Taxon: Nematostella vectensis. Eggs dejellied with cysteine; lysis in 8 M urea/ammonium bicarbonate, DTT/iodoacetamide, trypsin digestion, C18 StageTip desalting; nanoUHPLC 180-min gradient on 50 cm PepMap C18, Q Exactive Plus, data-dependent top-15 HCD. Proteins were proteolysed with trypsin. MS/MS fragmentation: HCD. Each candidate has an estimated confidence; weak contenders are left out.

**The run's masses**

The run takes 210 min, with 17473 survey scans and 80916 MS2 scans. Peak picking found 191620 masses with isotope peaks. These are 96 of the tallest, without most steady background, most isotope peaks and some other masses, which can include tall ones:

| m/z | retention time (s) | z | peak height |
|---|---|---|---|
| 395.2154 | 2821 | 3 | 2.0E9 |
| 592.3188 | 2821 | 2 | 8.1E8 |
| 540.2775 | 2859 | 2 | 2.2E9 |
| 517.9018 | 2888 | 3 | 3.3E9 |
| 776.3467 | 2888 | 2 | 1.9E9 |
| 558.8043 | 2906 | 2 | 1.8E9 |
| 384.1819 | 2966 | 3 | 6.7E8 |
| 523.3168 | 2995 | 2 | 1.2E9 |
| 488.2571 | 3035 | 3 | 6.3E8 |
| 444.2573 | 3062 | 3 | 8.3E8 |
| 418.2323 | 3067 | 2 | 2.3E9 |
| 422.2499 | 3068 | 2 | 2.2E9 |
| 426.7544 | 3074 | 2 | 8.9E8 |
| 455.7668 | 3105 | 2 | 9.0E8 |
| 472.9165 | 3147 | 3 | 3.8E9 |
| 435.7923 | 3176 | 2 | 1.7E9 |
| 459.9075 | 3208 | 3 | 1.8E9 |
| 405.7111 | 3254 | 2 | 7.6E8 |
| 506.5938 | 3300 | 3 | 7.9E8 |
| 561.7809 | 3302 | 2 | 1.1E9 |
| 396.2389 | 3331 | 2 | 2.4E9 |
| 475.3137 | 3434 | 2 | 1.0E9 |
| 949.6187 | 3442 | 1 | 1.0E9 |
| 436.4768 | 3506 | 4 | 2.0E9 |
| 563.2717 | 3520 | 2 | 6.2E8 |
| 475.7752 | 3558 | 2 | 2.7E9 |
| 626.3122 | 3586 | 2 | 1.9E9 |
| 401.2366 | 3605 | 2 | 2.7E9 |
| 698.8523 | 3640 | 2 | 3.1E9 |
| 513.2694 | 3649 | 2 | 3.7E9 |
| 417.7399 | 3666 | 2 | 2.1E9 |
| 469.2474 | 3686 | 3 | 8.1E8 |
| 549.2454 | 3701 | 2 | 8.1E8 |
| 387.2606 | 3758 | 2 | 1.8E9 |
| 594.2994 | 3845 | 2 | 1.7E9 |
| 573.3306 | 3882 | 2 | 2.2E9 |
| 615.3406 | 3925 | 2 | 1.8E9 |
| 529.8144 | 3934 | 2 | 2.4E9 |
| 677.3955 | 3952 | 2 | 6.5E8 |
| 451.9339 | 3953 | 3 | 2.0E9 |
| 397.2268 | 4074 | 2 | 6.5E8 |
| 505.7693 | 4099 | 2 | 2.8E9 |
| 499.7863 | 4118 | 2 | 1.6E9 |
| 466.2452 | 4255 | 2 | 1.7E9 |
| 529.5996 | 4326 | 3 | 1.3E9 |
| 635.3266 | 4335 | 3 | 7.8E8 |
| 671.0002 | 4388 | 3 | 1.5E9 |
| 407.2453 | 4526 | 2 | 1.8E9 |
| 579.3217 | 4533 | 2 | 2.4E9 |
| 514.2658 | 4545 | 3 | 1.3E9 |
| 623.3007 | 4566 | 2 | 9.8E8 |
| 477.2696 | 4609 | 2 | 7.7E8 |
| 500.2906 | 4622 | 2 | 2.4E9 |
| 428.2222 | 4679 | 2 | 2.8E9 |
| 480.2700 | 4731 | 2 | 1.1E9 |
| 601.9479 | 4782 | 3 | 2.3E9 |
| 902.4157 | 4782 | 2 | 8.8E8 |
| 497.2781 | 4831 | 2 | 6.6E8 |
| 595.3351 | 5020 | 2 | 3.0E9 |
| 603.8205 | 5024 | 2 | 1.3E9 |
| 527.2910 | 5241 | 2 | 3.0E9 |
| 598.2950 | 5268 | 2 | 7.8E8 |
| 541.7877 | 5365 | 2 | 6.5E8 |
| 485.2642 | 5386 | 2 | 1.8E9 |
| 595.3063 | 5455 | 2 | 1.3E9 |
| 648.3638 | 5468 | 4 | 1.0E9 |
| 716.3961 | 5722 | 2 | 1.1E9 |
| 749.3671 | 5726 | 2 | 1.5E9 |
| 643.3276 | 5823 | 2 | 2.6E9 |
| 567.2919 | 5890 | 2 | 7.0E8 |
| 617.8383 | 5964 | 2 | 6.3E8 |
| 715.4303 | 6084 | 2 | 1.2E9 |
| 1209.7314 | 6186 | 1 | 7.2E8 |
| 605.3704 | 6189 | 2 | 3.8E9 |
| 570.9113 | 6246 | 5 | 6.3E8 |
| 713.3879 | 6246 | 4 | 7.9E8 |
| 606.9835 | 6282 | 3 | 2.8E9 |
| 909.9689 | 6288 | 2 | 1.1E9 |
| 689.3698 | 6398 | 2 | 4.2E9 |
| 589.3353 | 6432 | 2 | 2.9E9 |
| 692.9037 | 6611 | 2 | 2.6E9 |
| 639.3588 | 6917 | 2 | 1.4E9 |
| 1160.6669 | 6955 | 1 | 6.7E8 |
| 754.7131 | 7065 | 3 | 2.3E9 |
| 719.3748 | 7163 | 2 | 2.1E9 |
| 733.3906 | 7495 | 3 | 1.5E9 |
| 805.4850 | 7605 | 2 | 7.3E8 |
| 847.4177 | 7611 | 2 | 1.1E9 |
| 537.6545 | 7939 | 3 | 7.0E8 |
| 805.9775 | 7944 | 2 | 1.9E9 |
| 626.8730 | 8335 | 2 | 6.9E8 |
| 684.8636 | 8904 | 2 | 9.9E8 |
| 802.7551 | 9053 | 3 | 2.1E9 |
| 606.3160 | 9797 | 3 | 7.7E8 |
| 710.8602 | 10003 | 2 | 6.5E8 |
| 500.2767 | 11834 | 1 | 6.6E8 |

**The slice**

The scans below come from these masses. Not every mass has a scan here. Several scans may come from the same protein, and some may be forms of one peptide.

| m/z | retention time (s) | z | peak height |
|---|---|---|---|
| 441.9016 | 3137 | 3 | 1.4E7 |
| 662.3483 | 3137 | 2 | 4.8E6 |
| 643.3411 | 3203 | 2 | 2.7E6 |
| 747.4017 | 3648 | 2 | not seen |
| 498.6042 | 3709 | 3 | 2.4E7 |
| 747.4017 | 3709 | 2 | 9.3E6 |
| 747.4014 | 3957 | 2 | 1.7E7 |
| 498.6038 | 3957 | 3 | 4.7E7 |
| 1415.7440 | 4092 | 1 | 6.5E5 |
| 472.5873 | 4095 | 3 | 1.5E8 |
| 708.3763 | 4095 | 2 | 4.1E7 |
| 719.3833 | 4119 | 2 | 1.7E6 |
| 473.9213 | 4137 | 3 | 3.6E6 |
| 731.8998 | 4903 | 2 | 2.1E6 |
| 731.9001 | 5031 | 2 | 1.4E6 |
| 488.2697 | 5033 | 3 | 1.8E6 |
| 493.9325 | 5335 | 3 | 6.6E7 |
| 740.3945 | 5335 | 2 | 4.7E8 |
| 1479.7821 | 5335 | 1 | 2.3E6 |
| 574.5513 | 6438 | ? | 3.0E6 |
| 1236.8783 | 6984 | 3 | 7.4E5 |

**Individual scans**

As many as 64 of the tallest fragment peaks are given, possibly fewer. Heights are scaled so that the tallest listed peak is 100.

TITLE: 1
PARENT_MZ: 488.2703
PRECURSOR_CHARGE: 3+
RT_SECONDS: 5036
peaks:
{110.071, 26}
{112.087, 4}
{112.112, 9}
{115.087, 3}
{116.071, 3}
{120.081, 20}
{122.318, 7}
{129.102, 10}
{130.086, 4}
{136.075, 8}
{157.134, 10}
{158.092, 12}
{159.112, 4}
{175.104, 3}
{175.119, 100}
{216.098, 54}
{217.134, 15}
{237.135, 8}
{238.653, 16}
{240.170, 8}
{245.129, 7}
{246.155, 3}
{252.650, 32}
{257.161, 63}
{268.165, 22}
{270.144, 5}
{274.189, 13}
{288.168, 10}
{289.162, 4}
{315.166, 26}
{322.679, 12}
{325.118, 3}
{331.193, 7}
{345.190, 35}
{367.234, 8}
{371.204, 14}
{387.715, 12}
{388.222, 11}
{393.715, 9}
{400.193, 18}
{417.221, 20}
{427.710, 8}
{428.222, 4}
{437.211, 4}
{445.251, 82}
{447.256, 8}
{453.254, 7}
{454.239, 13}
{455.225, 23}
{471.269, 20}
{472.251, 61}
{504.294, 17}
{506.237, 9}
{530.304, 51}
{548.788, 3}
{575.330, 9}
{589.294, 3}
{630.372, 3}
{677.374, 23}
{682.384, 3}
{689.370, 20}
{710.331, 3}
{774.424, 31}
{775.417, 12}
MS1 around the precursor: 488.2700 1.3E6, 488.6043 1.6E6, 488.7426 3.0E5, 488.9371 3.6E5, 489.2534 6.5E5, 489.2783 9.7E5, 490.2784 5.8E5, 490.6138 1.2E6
Fragment annotation: y1 at 175.119; y4 at 530.304; b6^2 at 345.190; b4^2 at 252.650; y6 at 774.424; imm(H) at 110.071; y5 at 677.374; b2 at 268.165; imm(F) at 120.081; y3 at 417.221; b6 at 689.370; y3-NH3 at 400.193; b4 at 504.294; PF-CO internal at 217.134; y1-NH3 at 158.092; y6^2 at 387.715; b5^2 at 288.168; b5 at 575.330; b7^2 at 393.715; a1 at 112.112; b3 at 367.234; VH internal at 237.135; a2 at 240.170; PF internal at 245.129; y2 at 289.162; imm(R-NH3) at 112.087; y9^2 at 548.788
Putative peptide: [+26.0157]-IQVHANPFLQNR
Probability correct: 0.90

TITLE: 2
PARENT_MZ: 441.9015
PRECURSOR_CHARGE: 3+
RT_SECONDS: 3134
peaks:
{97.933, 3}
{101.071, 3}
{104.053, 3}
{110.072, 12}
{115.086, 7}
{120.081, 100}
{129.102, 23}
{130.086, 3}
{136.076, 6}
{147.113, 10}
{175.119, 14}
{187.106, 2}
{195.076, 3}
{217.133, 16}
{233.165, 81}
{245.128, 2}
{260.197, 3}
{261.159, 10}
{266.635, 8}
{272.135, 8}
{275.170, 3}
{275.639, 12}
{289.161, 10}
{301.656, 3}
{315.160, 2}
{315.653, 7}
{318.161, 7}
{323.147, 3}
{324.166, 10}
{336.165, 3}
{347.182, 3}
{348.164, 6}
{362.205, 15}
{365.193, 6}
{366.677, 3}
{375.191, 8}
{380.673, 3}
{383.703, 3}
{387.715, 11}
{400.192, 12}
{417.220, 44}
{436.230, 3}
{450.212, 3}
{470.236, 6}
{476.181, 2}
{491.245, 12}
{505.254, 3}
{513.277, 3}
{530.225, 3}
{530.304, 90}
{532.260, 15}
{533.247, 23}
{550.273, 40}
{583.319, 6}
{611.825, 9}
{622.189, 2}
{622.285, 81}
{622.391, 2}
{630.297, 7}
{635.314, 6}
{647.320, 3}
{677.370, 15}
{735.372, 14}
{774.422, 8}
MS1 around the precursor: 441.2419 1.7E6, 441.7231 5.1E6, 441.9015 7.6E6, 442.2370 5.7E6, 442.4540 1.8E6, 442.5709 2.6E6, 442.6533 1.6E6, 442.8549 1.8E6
Compared with scan 1, this peptide measures about 139.11 Da lighter. Shared peaks include scan 1's y1, y2, y3, y4, y5, y6 and y6^2. Shifted by that mass, divided by the ion's charge: that scan's b4 to 365.193 (b3 here), b5 to 436.230 (b4 here), b6 to 550.273 (b5 here), b6^2 to 275.639 (b5^2 here), b7^2 to 324.166 (b6^2 here).
Fragment annotation: imm(F) at 120.081; y4 at 530.304; FL-CO internal at 233.165; y3 at 417.220; b5 at 550.273; b5-NH3 at 533.247; PF-CO internal at 217.133; b5-H2O at 532.260; y5 at 677.370; y1 at 175.119; imm(H) at 110.072; b5^2 at 275.639; y3-NH3 at 400.192; y6^2 at 387.715; FL internal at 261.159; b6^2 at 324.166; y2 at 289.161; b5-H2O^2 at 266.635; y2-NH3 at 272.135; y6 at 774.422; b6-NH3 at 630.297; b6-NH3^2 at 315.653; b3-NH3 at 348.164; b3 at 365.193; b4 at 436.230; b3-H2O at 347.182; a1 at 101.071; b6 at 647.320; y4-NH3 at 513.277; HAN internal at 323.147; b6-H2O^2 at 315.160; PF internal at 245.128
Putative peptide: QVHANPFLQNR
Probability correct: 0.99

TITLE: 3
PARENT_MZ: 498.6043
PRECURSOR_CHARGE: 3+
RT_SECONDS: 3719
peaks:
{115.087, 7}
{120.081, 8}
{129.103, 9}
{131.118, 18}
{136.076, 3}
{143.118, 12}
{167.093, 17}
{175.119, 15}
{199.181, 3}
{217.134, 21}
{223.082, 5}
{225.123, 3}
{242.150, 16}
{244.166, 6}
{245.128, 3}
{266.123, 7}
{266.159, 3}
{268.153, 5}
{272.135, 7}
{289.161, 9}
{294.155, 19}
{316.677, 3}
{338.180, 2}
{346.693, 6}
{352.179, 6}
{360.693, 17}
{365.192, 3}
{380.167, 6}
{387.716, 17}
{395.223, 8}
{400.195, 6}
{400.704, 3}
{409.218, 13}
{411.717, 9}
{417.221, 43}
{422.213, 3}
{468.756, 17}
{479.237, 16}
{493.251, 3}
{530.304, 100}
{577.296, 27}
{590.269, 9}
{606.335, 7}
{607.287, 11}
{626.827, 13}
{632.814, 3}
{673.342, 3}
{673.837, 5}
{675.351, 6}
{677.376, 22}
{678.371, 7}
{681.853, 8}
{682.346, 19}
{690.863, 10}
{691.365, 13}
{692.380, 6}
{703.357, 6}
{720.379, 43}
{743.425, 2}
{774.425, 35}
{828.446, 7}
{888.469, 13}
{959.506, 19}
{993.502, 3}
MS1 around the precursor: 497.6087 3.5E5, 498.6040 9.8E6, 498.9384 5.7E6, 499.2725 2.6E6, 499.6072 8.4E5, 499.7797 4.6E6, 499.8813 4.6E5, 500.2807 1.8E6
Against scan 1, the neutral mass is about 31.00 Da heavier. The peaks in common include scan 1's y1, y2, y3, y4, y5, y6 and y6^2. Moved by the same mass, divided by the ion's charge: that scan's b4^2 to 268.153, b5 to 606.335, b6 to 720.379, b6^2 to 360.693, b7^2 to 409.218.
Fragment annotation: y4 at 530.304; y3 at 417.221; b6 at 720.379; y6 at 774.425; y9^2 at 577.296; y5 at 677.376; PF-CO internal at 217.134; VH[+57.0215] internal at 294.155; y8 at 959.506; y11-NH3^2 at 682.346; b6^2 at 360.693; y6^2 at 387.716; VH[+57.0215]AN internal at 479.237; b2 at 242.150; y1 at 175.119; y7 at 888.469; y11^2 isotope at 691.365; b7^2 at 409.218; y10^2 at 626.827; y11^2 at 690.863; y2 at 289.161; imm(F) at 120.081; b5 at 606.335; H[+57.0215]A internal at 266.123; y2-NH3 at 272.135; b6-NH3^2 at 352.179; a6 at 692.380; b6-NH3 at 703.357; y3-NH3 at 400.195; H[+57.0215]AN internal at 380.167; b4^2 at 268.153; PF internal at 245.128; QVH[+57.0215]A internal at 493.251; QVH[+57.0215] internal at 422.213; VH[+57.0215]-CO internal at 266.159; b7-NH3^2 at 400.704; b2-NH3 at 225.123; VH[+57.0215]A internal at 365.192
Putative peptide: IQVH[+57.0215]ANPFLQNR
Probability correct: 0.90

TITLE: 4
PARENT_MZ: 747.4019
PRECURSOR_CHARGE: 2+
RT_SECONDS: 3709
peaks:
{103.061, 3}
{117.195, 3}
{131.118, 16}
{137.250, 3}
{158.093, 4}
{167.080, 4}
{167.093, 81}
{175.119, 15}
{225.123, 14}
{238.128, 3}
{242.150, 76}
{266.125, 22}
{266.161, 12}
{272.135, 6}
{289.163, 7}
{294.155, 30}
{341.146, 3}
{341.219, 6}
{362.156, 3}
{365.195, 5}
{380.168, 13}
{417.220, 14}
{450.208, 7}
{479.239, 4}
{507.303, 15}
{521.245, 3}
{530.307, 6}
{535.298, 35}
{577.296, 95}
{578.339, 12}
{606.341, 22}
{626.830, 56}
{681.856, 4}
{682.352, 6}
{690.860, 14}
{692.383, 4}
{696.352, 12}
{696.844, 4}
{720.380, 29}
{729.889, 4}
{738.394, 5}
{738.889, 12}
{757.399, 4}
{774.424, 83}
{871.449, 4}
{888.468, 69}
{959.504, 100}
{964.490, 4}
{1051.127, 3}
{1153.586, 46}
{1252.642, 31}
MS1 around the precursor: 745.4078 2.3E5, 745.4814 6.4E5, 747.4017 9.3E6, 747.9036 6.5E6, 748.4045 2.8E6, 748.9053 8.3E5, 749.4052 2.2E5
Same neutral mass as scan 3, in a different charge state and at about the same time. The peaks in common include scan 3's y3, y4, y6, y7, y8, y9^2, y10^2 and y11^2.
Fragment annotation: y8 at 959.504; y9^2 at 577.296; y6 at 774.424; b2 at 242.150; y7 at 888.468; y10^2 at 626.830; y9 at 1153.586; b4 at 535.298; y10 at 1252.642; VH[+57.0215] internal at 294.155; b6 at 720.380; b5 at 606.341; H[+57.0215]A internal at 266.125; y1 at 175.119; a4 at 507.303; y11^2 at 690.860; b2-NH3 at 225.123; y3 at 417.220; H[+57.0215]AN internal at 380.168; prec-NH3^2 at 738.889; VH[+57.0215]-CO internal at 266.161; a5 at 578.339; y2 at 289.163; y11-NH3^2 at 682.352; y2-NH3 at 272.135; y4 at 530.307; b3 at 341.219; prec-H2O^2 at 738.394; VH[+57.0215]A internal at 365.195; a6 at 692.383; VH[+57.0215]AN internal at 479.239; b8 at 964.490; y7-NH3 at 871.449; y6-NH3 at 757.399; y1-NH3 at 158.093; H[+57.0215]A-CO internal at 238.128
Putative peptide: IQVH[+57.0215]ANPFLQNR
Probability correct: 0.90

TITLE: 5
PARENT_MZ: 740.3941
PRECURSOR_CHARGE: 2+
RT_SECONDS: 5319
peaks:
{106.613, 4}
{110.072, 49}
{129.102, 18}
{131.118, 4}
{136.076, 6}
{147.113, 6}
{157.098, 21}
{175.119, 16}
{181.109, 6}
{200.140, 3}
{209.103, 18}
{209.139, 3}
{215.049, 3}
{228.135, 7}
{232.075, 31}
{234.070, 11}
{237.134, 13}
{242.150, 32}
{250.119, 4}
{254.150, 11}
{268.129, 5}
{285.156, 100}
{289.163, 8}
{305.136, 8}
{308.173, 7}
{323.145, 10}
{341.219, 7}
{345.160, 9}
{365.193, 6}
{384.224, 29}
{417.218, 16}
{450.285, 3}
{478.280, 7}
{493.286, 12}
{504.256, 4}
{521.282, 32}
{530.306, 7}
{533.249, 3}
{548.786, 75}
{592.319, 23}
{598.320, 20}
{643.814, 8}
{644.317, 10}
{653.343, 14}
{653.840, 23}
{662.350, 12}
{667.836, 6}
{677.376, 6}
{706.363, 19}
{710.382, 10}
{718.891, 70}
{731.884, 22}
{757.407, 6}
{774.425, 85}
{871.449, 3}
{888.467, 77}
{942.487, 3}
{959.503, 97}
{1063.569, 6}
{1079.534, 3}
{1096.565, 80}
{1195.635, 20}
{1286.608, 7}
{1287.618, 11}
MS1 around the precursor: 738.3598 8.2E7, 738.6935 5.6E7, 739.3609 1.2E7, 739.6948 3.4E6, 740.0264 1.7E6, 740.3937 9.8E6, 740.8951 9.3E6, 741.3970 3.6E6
Against scan 4, this peptide measures about 14.02 Da lighter. The peaks in common include scan 4's y1, y2, y3, y4, y6, y7 and y8. Moved by the same mass: scan 4's b4 to 521.282, b5 to 592.319, b6 to 706.363.
Fragment annotation: b2 at 285.156; y8 at 959.503; y6 at 774.425; y9 at 1096.565; y7 at 888.467; y9^2 at 548.786; imm(H) at 110.072; LQ internal at 242.150; b4 at 521.282; b3 at 384.224; b5 at 592.319; y11-NH3^2 at 653.840; prec-NH3^2 at 731.884; b1 at 157.098; y10 at 1195.635; y10^2 at 598.320; b6 at 706.363; a1 at 129.102; HA internal at 209.103; y1 at 175.119; y3 at 417.218; b11^2 at 653.343; VH internal at 237.134; y11^2 at 662.350; a4 at 493.286; HAN internal at 323.145; y2 at 289.163; y4 at 530.306; QV internal at 228.135; VHA internal at 308.173; HA-CO internal at 181.109; y6-NH3 at 757.407; b9 at 1063.569; y5 at 677.376; QVH internal at 365.193; b2-NH3 at 268.129; b4-NH3 at 504.256; y9-NH3 at 1079.534; QV-CO internal at 200.140; y8-NH3 at 942.487; y7-NH3 at 871.449; VH-CO internal at 209.139
Putative peptide: [+43.0058]-IQVHANPFLQNR
Probability correct: 0.85

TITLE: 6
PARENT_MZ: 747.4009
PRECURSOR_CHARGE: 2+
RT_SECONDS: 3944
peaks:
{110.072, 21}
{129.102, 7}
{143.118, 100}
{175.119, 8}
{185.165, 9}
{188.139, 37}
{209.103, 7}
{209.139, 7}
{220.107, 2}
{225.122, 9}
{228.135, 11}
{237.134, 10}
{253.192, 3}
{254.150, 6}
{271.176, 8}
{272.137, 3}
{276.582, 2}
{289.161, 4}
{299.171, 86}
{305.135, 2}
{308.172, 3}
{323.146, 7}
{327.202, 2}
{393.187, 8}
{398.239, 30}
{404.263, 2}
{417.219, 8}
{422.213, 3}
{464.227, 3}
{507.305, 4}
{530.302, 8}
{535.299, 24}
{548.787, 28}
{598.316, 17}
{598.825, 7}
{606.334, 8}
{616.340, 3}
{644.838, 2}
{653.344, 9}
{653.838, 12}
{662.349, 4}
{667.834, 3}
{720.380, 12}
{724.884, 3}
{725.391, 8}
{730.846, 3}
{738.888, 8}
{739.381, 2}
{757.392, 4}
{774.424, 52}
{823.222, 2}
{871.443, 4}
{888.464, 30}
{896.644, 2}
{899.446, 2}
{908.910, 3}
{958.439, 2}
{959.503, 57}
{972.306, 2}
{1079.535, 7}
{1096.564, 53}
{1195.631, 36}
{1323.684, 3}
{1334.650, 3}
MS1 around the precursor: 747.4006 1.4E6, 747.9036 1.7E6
Same precursor as scan 4, but 4 min later. A modification may sit on another residue here, which would move the fragments between the two sites. Shared peaks include scan 4's b6, y1, y2, y3, y4, y6, y7 and y8.
Fragment annotation: a1 at 143.118; b2 at 299.171; y8 at 959.503; y9 at 1096.564; y6 at 774.424; y10 at 1195.631; y7 at 888.464; b3 at 398.239; y9^2 at 548.787; b4 at 535.299; imm(H) at 110.072; y10^2 at 598.316; b6 at 720.380; y11-NH3^2 at 653.838; QV internal at 228.135; VH internal at 237.134; prec-NH3^2 at 738.888; y3 at 417.219; b5 at 606.334; y4 at 530.302; a2 at 271.176; y1 at 175.119; VH-CO internal at 209.139; HAN internal at 323.146; HA internal at 209.103; y9-NH3 at 1079.535; y2 at 289.161; y7-NH3 at 871.443; a4 at 507.305; y6-NH3 at 757.392; y11^2 at 662.349; y2-NH3 at 272.137; y11 at 1323.684; VHA internal at 308.172; VHAN internal at 422.213
Putative peptide: [+57.0215]-IQVHANPFLQNR
Probability correct: 0.90

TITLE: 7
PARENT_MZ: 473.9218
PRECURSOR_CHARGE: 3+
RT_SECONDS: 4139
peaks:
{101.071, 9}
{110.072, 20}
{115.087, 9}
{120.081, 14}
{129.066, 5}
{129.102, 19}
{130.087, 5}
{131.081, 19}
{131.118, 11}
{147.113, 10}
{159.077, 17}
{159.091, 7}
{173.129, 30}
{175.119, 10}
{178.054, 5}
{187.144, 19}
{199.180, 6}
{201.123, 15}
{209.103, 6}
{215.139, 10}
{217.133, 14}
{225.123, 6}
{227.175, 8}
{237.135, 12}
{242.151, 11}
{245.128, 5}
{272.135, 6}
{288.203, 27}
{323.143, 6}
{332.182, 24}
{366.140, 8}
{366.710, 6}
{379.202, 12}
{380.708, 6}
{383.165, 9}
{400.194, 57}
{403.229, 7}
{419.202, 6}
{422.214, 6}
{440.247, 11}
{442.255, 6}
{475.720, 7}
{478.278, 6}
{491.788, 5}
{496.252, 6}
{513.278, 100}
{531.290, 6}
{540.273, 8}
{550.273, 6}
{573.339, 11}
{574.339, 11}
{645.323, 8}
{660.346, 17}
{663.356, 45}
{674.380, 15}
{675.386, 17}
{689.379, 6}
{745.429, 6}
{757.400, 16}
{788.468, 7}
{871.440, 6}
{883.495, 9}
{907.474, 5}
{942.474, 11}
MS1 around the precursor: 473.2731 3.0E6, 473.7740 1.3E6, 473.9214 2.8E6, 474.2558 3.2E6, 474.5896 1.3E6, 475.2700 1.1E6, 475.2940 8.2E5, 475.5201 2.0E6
Relative to scan 4, this peptide measures about 74.05 Da lighter. Shared peaks include scan 4's b2 and y1. Shifted by that mass, divided by the ion's charge: that scan's y9^2 to 540.273.
Fragment annotation: y4 at 513.278; y3 at 400.194; b6 at 663.356; b6^2 at 332.182; imm(H) at 110.072; y5 at 660.346; y6 at 757.400; PF-CO internal at 217.133; imm(F) at 120.081; y6^2 at 379.202; VH internal at 237.135; y8 at 942.474; b2 at 242.151; y1 at 175.119; imm(Q) at 101.071; y3-NH3 at 383.165; y11-NH3^2 at 645.323; y9^2 at 540.273; b2-NH3 at 225.123; y7 at 871.440; b7^2 at 380.708; HAN internal at 323.143; HA internal at 209.103; y4-NH3 at 496.252; y2 at 272.135; b4 at 478.278; VHAN internal at 422.214; PF internal at 245.128; b8 at 907.474
Putative peptide: IQVHANPFLQN[-17.0265]R
Probability correct: 0.60
Could also be: IQVHANPFLQ[-17.0265]NR [0.15]
Too few site-determining ions to place the modification firmly.

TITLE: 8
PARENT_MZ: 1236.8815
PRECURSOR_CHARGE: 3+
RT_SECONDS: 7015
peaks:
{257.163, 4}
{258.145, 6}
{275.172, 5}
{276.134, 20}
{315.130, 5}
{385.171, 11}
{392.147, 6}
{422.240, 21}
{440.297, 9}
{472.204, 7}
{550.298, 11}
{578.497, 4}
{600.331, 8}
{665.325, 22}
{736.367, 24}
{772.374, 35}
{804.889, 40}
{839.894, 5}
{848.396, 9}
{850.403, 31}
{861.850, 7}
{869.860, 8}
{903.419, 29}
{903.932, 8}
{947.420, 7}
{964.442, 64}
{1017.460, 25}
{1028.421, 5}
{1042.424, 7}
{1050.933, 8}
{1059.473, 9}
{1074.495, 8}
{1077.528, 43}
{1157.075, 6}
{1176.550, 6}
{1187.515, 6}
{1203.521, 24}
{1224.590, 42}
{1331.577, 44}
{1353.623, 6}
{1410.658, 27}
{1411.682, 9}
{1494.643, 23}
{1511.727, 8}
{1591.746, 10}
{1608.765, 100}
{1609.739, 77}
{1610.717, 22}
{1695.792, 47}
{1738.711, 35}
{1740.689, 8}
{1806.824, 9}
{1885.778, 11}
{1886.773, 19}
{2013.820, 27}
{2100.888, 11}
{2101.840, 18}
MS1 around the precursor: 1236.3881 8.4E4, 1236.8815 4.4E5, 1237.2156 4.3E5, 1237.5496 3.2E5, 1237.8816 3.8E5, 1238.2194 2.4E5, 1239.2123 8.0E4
Fragment annotation: y14 at 1608.765; y8 at 964.442; y15 at 1695.792; b12 at 1331.577; y9 at 1077.528; y10 at 1224.590; y14^2 at 804.889; b15 at 1738.711; b7 at 772.374; y7 at 850.403; b8 at 903.419; y12 at 1410.658; b17 at 2013.820; b9 at 1017.460; y6 at 736.367; b11 at 1203.521; b13 at 1494.643; y5 at 665.325; y3 at 422.240; FQ internal at 276.134; b16 isotope at 1886.773; b18 at 2100.888; y4 at 550.298; b16 at 1885.778; PTGE internal at 385.171; y14-NH3 at 1591.746; b4 at 440.297; y15^2 at 848.396; y16-NH3 at 1806.824; y13 at 1511.727; b10 at 1074.495; b5 at 600.331; b18^2 at 1050.933; b15^2 at 869.860; y8-NH3 at 947.420; b18-NH3^2 at 1042.424; DEF internal at 392.147; y11 at 1353.623; y2-NH3 at 258.145; GEQ internal at 315.130; y15-NH3^2 at 839.894; y2 at 275.172; y2-H2O at 257.163
Putative peptide: LRGLC[+57.0215]GDMNGEQYDEFQSPTGEFLNNADQFQK
Probability correct: 0.99

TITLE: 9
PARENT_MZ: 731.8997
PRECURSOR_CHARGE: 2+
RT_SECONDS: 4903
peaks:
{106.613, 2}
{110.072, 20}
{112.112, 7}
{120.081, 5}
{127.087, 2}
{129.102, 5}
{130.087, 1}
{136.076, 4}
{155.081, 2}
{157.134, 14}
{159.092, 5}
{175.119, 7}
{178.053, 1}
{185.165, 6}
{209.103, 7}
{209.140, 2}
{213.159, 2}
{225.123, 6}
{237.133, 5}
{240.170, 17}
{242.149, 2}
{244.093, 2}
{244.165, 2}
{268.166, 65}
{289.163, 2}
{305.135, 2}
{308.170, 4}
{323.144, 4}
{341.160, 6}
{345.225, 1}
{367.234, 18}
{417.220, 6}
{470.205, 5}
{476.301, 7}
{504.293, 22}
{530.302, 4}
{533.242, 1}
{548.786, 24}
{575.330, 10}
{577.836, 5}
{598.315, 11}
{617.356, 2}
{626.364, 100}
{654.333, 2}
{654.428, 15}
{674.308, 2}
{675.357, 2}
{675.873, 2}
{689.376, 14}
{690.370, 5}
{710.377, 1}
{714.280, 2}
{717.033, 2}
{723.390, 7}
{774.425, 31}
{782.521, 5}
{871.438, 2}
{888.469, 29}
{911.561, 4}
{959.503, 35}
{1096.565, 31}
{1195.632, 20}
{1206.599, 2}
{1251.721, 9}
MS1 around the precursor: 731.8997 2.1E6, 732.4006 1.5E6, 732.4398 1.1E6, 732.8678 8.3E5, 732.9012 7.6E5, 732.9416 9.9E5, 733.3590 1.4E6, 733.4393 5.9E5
The same neutral mass as scan 1, in a different charge state, but 2 min earlier. Recurring here: that scan's b5, b6, y1, y2, y3, y4, y6 and y9^2.
Fragment annotation: b2 at 268.166; y8 at 959.503; y9 at 1096.565; y6 at 774.425; y7 at 888.469; y9^2 at 548.786; b4 at 504.293; imm(H) at 110.072; y10 at 1195.632; b3 at 367.234; a2 at 240.170; b6 at 689.376; y10^2 at 598.315; b5 at 575.330; prec-NH3^2 at 723.390; a1 at 112.112; a4 at 476.301; HA internal at 209.103; y1 at 175.119; y3 at 417.220; imm(F) at 120.081; VH internal at 237.133; HAN internal at 323.144; y4 at 530.302; VHA internal at 308.170; VH-CO internal at 209.140; LQ internal at 242.149; y2 at 289.163; y7-NH3 at 871.438
Putative peptide: [+26.0157]-IQVHANPFLQNR
Probability correct: 0.75

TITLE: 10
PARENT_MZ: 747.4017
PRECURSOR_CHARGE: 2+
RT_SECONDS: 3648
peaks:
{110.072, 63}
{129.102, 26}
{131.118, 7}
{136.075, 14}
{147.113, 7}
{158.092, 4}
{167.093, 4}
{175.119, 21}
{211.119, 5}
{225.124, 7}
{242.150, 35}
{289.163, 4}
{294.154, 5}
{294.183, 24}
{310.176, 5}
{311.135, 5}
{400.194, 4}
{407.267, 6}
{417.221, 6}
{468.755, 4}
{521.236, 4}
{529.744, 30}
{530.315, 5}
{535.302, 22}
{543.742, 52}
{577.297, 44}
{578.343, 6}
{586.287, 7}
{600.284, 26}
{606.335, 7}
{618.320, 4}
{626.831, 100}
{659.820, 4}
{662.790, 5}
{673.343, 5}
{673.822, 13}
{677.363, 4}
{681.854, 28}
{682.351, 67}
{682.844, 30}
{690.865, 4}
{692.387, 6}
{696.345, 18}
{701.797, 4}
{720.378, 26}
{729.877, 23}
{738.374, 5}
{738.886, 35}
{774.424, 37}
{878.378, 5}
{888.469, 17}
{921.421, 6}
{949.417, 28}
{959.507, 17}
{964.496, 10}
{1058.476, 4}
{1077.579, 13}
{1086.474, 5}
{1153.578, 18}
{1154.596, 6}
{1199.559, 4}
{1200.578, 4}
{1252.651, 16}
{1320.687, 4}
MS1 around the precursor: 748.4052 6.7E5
Same precursor as scan 4. Shared peaks include scan 4's y6, y7, y8, y9, y9^2, y10, y10^2 and y11^2.
Fragment annotation: y10^2 at 626.831; y11-NH3^2 at 682.351; imm(H) at 110.072; y9^2 at 577.297; y6 at 774.424; prec-NH3^2 at 738.886; b2 at 242.150; b6 at 720.378; b4 at 535.302; y1 at 175.119; y9 at 1153.578; y7 at 888.469; y8 at 959.507; y10 at 1252.651; b9 at 1077.579; b8 at 964.496; b2-NH3 at 225.124; b5 at 606.335; y3 at 417.221; a5 at 578.343; a6 at 692.387; VH[+57.0215] internal at 294.154; y5 at 677.363; y11^2 at 690.865; y1-NH3 at 158.092; y3-NH3 at 400.194; y10-NH3^2 at 618.320; y2 at 289.163
Putative peptide: IQVH[+57.0215]ANPFLQNR
Probability correct: 0.90

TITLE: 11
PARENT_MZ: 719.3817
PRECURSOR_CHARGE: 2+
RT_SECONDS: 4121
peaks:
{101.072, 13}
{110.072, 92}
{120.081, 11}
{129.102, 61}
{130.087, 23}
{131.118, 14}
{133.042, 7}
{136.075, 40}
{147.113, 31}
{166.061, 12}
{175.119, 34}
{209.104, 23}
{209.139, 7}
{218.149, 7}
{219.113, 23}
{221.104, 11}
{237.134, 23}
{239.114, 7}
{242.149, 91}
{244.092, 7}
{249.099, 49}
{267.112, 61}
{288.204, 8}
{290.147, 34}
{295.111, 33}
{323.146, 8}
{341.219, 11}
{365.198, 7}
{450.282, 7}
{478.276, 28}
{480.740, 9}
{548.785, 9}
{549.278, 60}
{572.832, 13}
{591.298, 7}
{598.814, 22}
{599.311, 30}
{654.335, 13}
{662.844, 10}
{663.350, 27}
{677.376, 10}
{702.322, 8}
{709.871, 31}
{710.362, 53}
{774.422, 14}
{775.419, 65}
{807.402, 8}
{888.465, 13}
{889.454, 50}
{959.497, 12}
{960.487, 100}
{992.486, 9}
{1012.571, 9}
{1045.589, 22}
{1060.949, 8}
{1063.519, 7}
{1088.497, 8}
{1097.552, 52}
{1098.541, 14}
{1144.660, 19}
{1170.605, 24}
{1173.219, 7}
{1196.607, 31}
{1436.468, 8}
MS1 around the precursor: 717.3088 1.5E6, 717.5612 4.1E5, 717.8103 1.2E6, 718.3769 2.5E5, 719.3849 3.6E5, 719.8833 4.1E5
Against scan 10, this peptide measures about 56.04 Da lighter. Recurring here: that scan's b2 and y1. Shifted by that mass, divided by the ion's charge: that scan's y9 to 1097.552, y9^2 to 549.278, y10 to 1196.607, y10^2 to 598.814, y11^2 to 662.844.
Fragment annotation: y8 at 960.487; imm(H) at 110.072; b2 at 242.149; y6 at 775.419; y9^2 at 549.278; y9 at 1097.552; y7 at 889.454; y1 at 175.119; y2 at 290.147; y10 at 1196.607; y10^2 isotope at 599.311; b4 at 478.276; b6 at 663.350; VH internal at 237.134; HA internal at 209.104; y10^2 at 598.814; imm(Q) at 101.072; y11-NH3^2 at 654.335; b3 at 341.219; imm(F) at 120.081; y11^2 at 662.844; HAN internal at 323.146; VH-CO internal at 209.139; QN[+0.9840] internal at 244.092; a4 at 450.282
Putative peptide: IQVHANPFLQN[+0.9840]R
Probability correct: 0.90
Could also be: IQVHANPFLQ[+0.9840]NR [0.05]
Too few site-determining ions to place the modification firmly.

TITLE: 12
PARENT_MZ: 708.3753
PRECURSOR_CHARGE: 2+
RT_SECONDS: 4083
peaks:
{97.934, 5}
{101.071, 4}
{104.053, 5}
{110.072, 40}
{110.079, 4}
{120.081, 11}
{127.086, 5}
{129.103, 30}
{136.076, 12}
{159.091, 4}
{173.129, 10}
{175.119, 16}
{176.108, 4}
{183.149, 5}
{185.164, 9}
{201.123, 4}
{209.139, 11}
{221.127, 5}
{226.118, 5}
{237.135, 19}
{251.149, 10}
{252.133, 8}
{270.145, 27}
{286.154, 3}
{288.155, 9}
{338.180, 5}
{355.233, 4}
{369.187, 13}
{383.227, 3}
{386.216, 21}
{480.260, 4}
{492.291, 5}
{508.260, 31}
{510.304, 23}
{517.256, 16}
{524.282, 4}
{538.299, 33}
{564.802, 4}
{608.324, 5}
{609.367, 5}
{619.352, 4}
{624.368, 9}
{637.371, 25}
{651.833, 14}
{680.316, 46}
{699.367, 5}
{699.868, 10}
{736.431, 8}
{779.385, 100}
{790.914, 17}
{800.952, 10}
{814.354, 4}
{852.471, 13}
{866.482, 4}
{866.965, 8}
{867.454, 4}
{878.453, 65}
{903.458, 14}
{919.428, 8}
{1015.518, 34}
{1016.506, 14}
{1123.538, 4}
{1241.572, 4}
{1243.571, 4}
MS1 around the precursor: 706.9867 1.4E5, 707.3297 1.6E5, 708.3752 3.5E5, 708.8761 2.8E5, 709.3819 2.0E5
Fragment annotation: y6 at 779.385; y7 at 878.453; y5 at 680.316; imm(H) at 110.072; y8 at 1015.518; b5 at 538.299; y8^2 at 508.260; b3-H2O at 270.145; b6 at 637.371; a5 at 510.304; y3 at 386.216; HV internal at 237.135; y4 at 517.256; y1 at 175.119; y11^2 at 651.833; y3-NH3 at 369.187; imm(Y) at 136.076; HV-CO internal at 209.139; prec-NH3^2 at 699.868; LH internal at 251.149; a2 at 173.129; b3 at 288.155; b7 at 736.431; prec-H2O^2 at 699.367; SLH internal at 338.180; y10^2 at 608.324; imm(M) at 104.053; b2 at 201.123; y9^2 at 564.802; b6-H2O at 619.352; b4-H2O at 383.227
Putative peptide: LSSLHVVYMPNR
Probability correct: 0.99

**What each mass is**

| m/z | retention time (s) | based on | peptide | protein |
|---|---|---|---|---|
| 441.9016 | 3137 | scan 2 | QVHANPFLQNR | Vitellogenin (A7S177) |
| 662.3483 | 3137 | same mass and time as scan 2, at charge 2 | QVHANPFLQNR | Vitellogenin (A7S177) |
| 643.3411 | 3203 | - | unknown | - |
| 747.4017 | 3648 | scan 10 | IQVH[+57.0215]ANPFLQNR | Vitellogenin (A7S177) |
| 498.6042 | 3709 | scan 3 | IQVH[+57.0215]ANPFLQNR | Vitellogenin (A7S177) |
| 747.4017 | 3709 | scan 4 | IQVH[+57.0215]ANPFLQNR | Vitellogenin (A7S177) |
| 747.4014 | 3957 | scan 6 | [+57.0215]-IQVHANPFLQNR | Vitellogenin (A7S177) |
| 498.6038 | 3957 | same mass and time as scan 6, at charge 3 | [+57.0215]-IQVHANPFLQNR | Vitellogenin (A7S177) |
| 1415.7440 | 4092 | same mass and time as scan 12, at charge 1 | LSSLHVVYMPNR | Vitellogenin (A7S177) |
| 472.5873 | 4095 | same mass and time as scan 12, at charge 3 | LSSLHVVYMPNR | Vitellogenin (A7S177) |
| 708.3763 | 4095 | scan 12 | LSSLHVVYMPNR | Vitellogenin (A7S177) |
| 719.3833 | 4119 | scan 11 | IQVHANPFLQN[+0.9840]R (site uncertain) | Vitellogenin (A7S177) |
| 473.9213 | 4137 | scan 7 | IQVHANPFLQN[-17.0265]R (uncertain) | Vitellogenin (A7S177), if the peptide is right |
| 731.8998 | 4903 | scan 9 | [+26.0157]-IQVHANPFLQNR (uncertain) | Vitellogenin (A7S177), if the peptide is right |
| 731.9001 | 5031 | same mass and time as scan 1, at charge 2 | [+26.0157]-IQVHANPFLQNR | Vitellogenin (A7S177) |
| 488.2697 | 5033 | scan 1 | [+26.0157]-IQVHANPFLQNR | Vitellogenin (A7S177) |
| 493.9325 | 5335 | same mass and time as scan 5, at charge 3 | [+43.0058]-IQVHANPFLQNR | Vitellogenin (A7S177) |
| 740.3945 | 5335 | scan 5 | [+43.0058]-IQVHANPFLQNR | Vitellogenin (A7S177) |
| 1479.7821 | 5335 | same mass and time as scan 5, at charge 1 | [+43.0058]-IQVHANPFLQNR | Vitellogenin (A7S177) |
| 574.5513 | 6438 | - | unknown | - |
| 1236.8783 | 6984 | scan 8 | LRGLC[+57.0215]GDMNGEQYDEFQSPTGEFLNNADQFQK | Vitellogenin (A7S177) |

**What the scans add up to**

- Scans 1, 2, 3, 4, 5, 6, 8, 10, 11 and 12: 4 peptides of Vitellogenin (NEMVEDRAFT_v1g205229, A7S177). These scans cover residues 1427-1482 of its 1488 residues. Scans 7 and 9 may belong here too.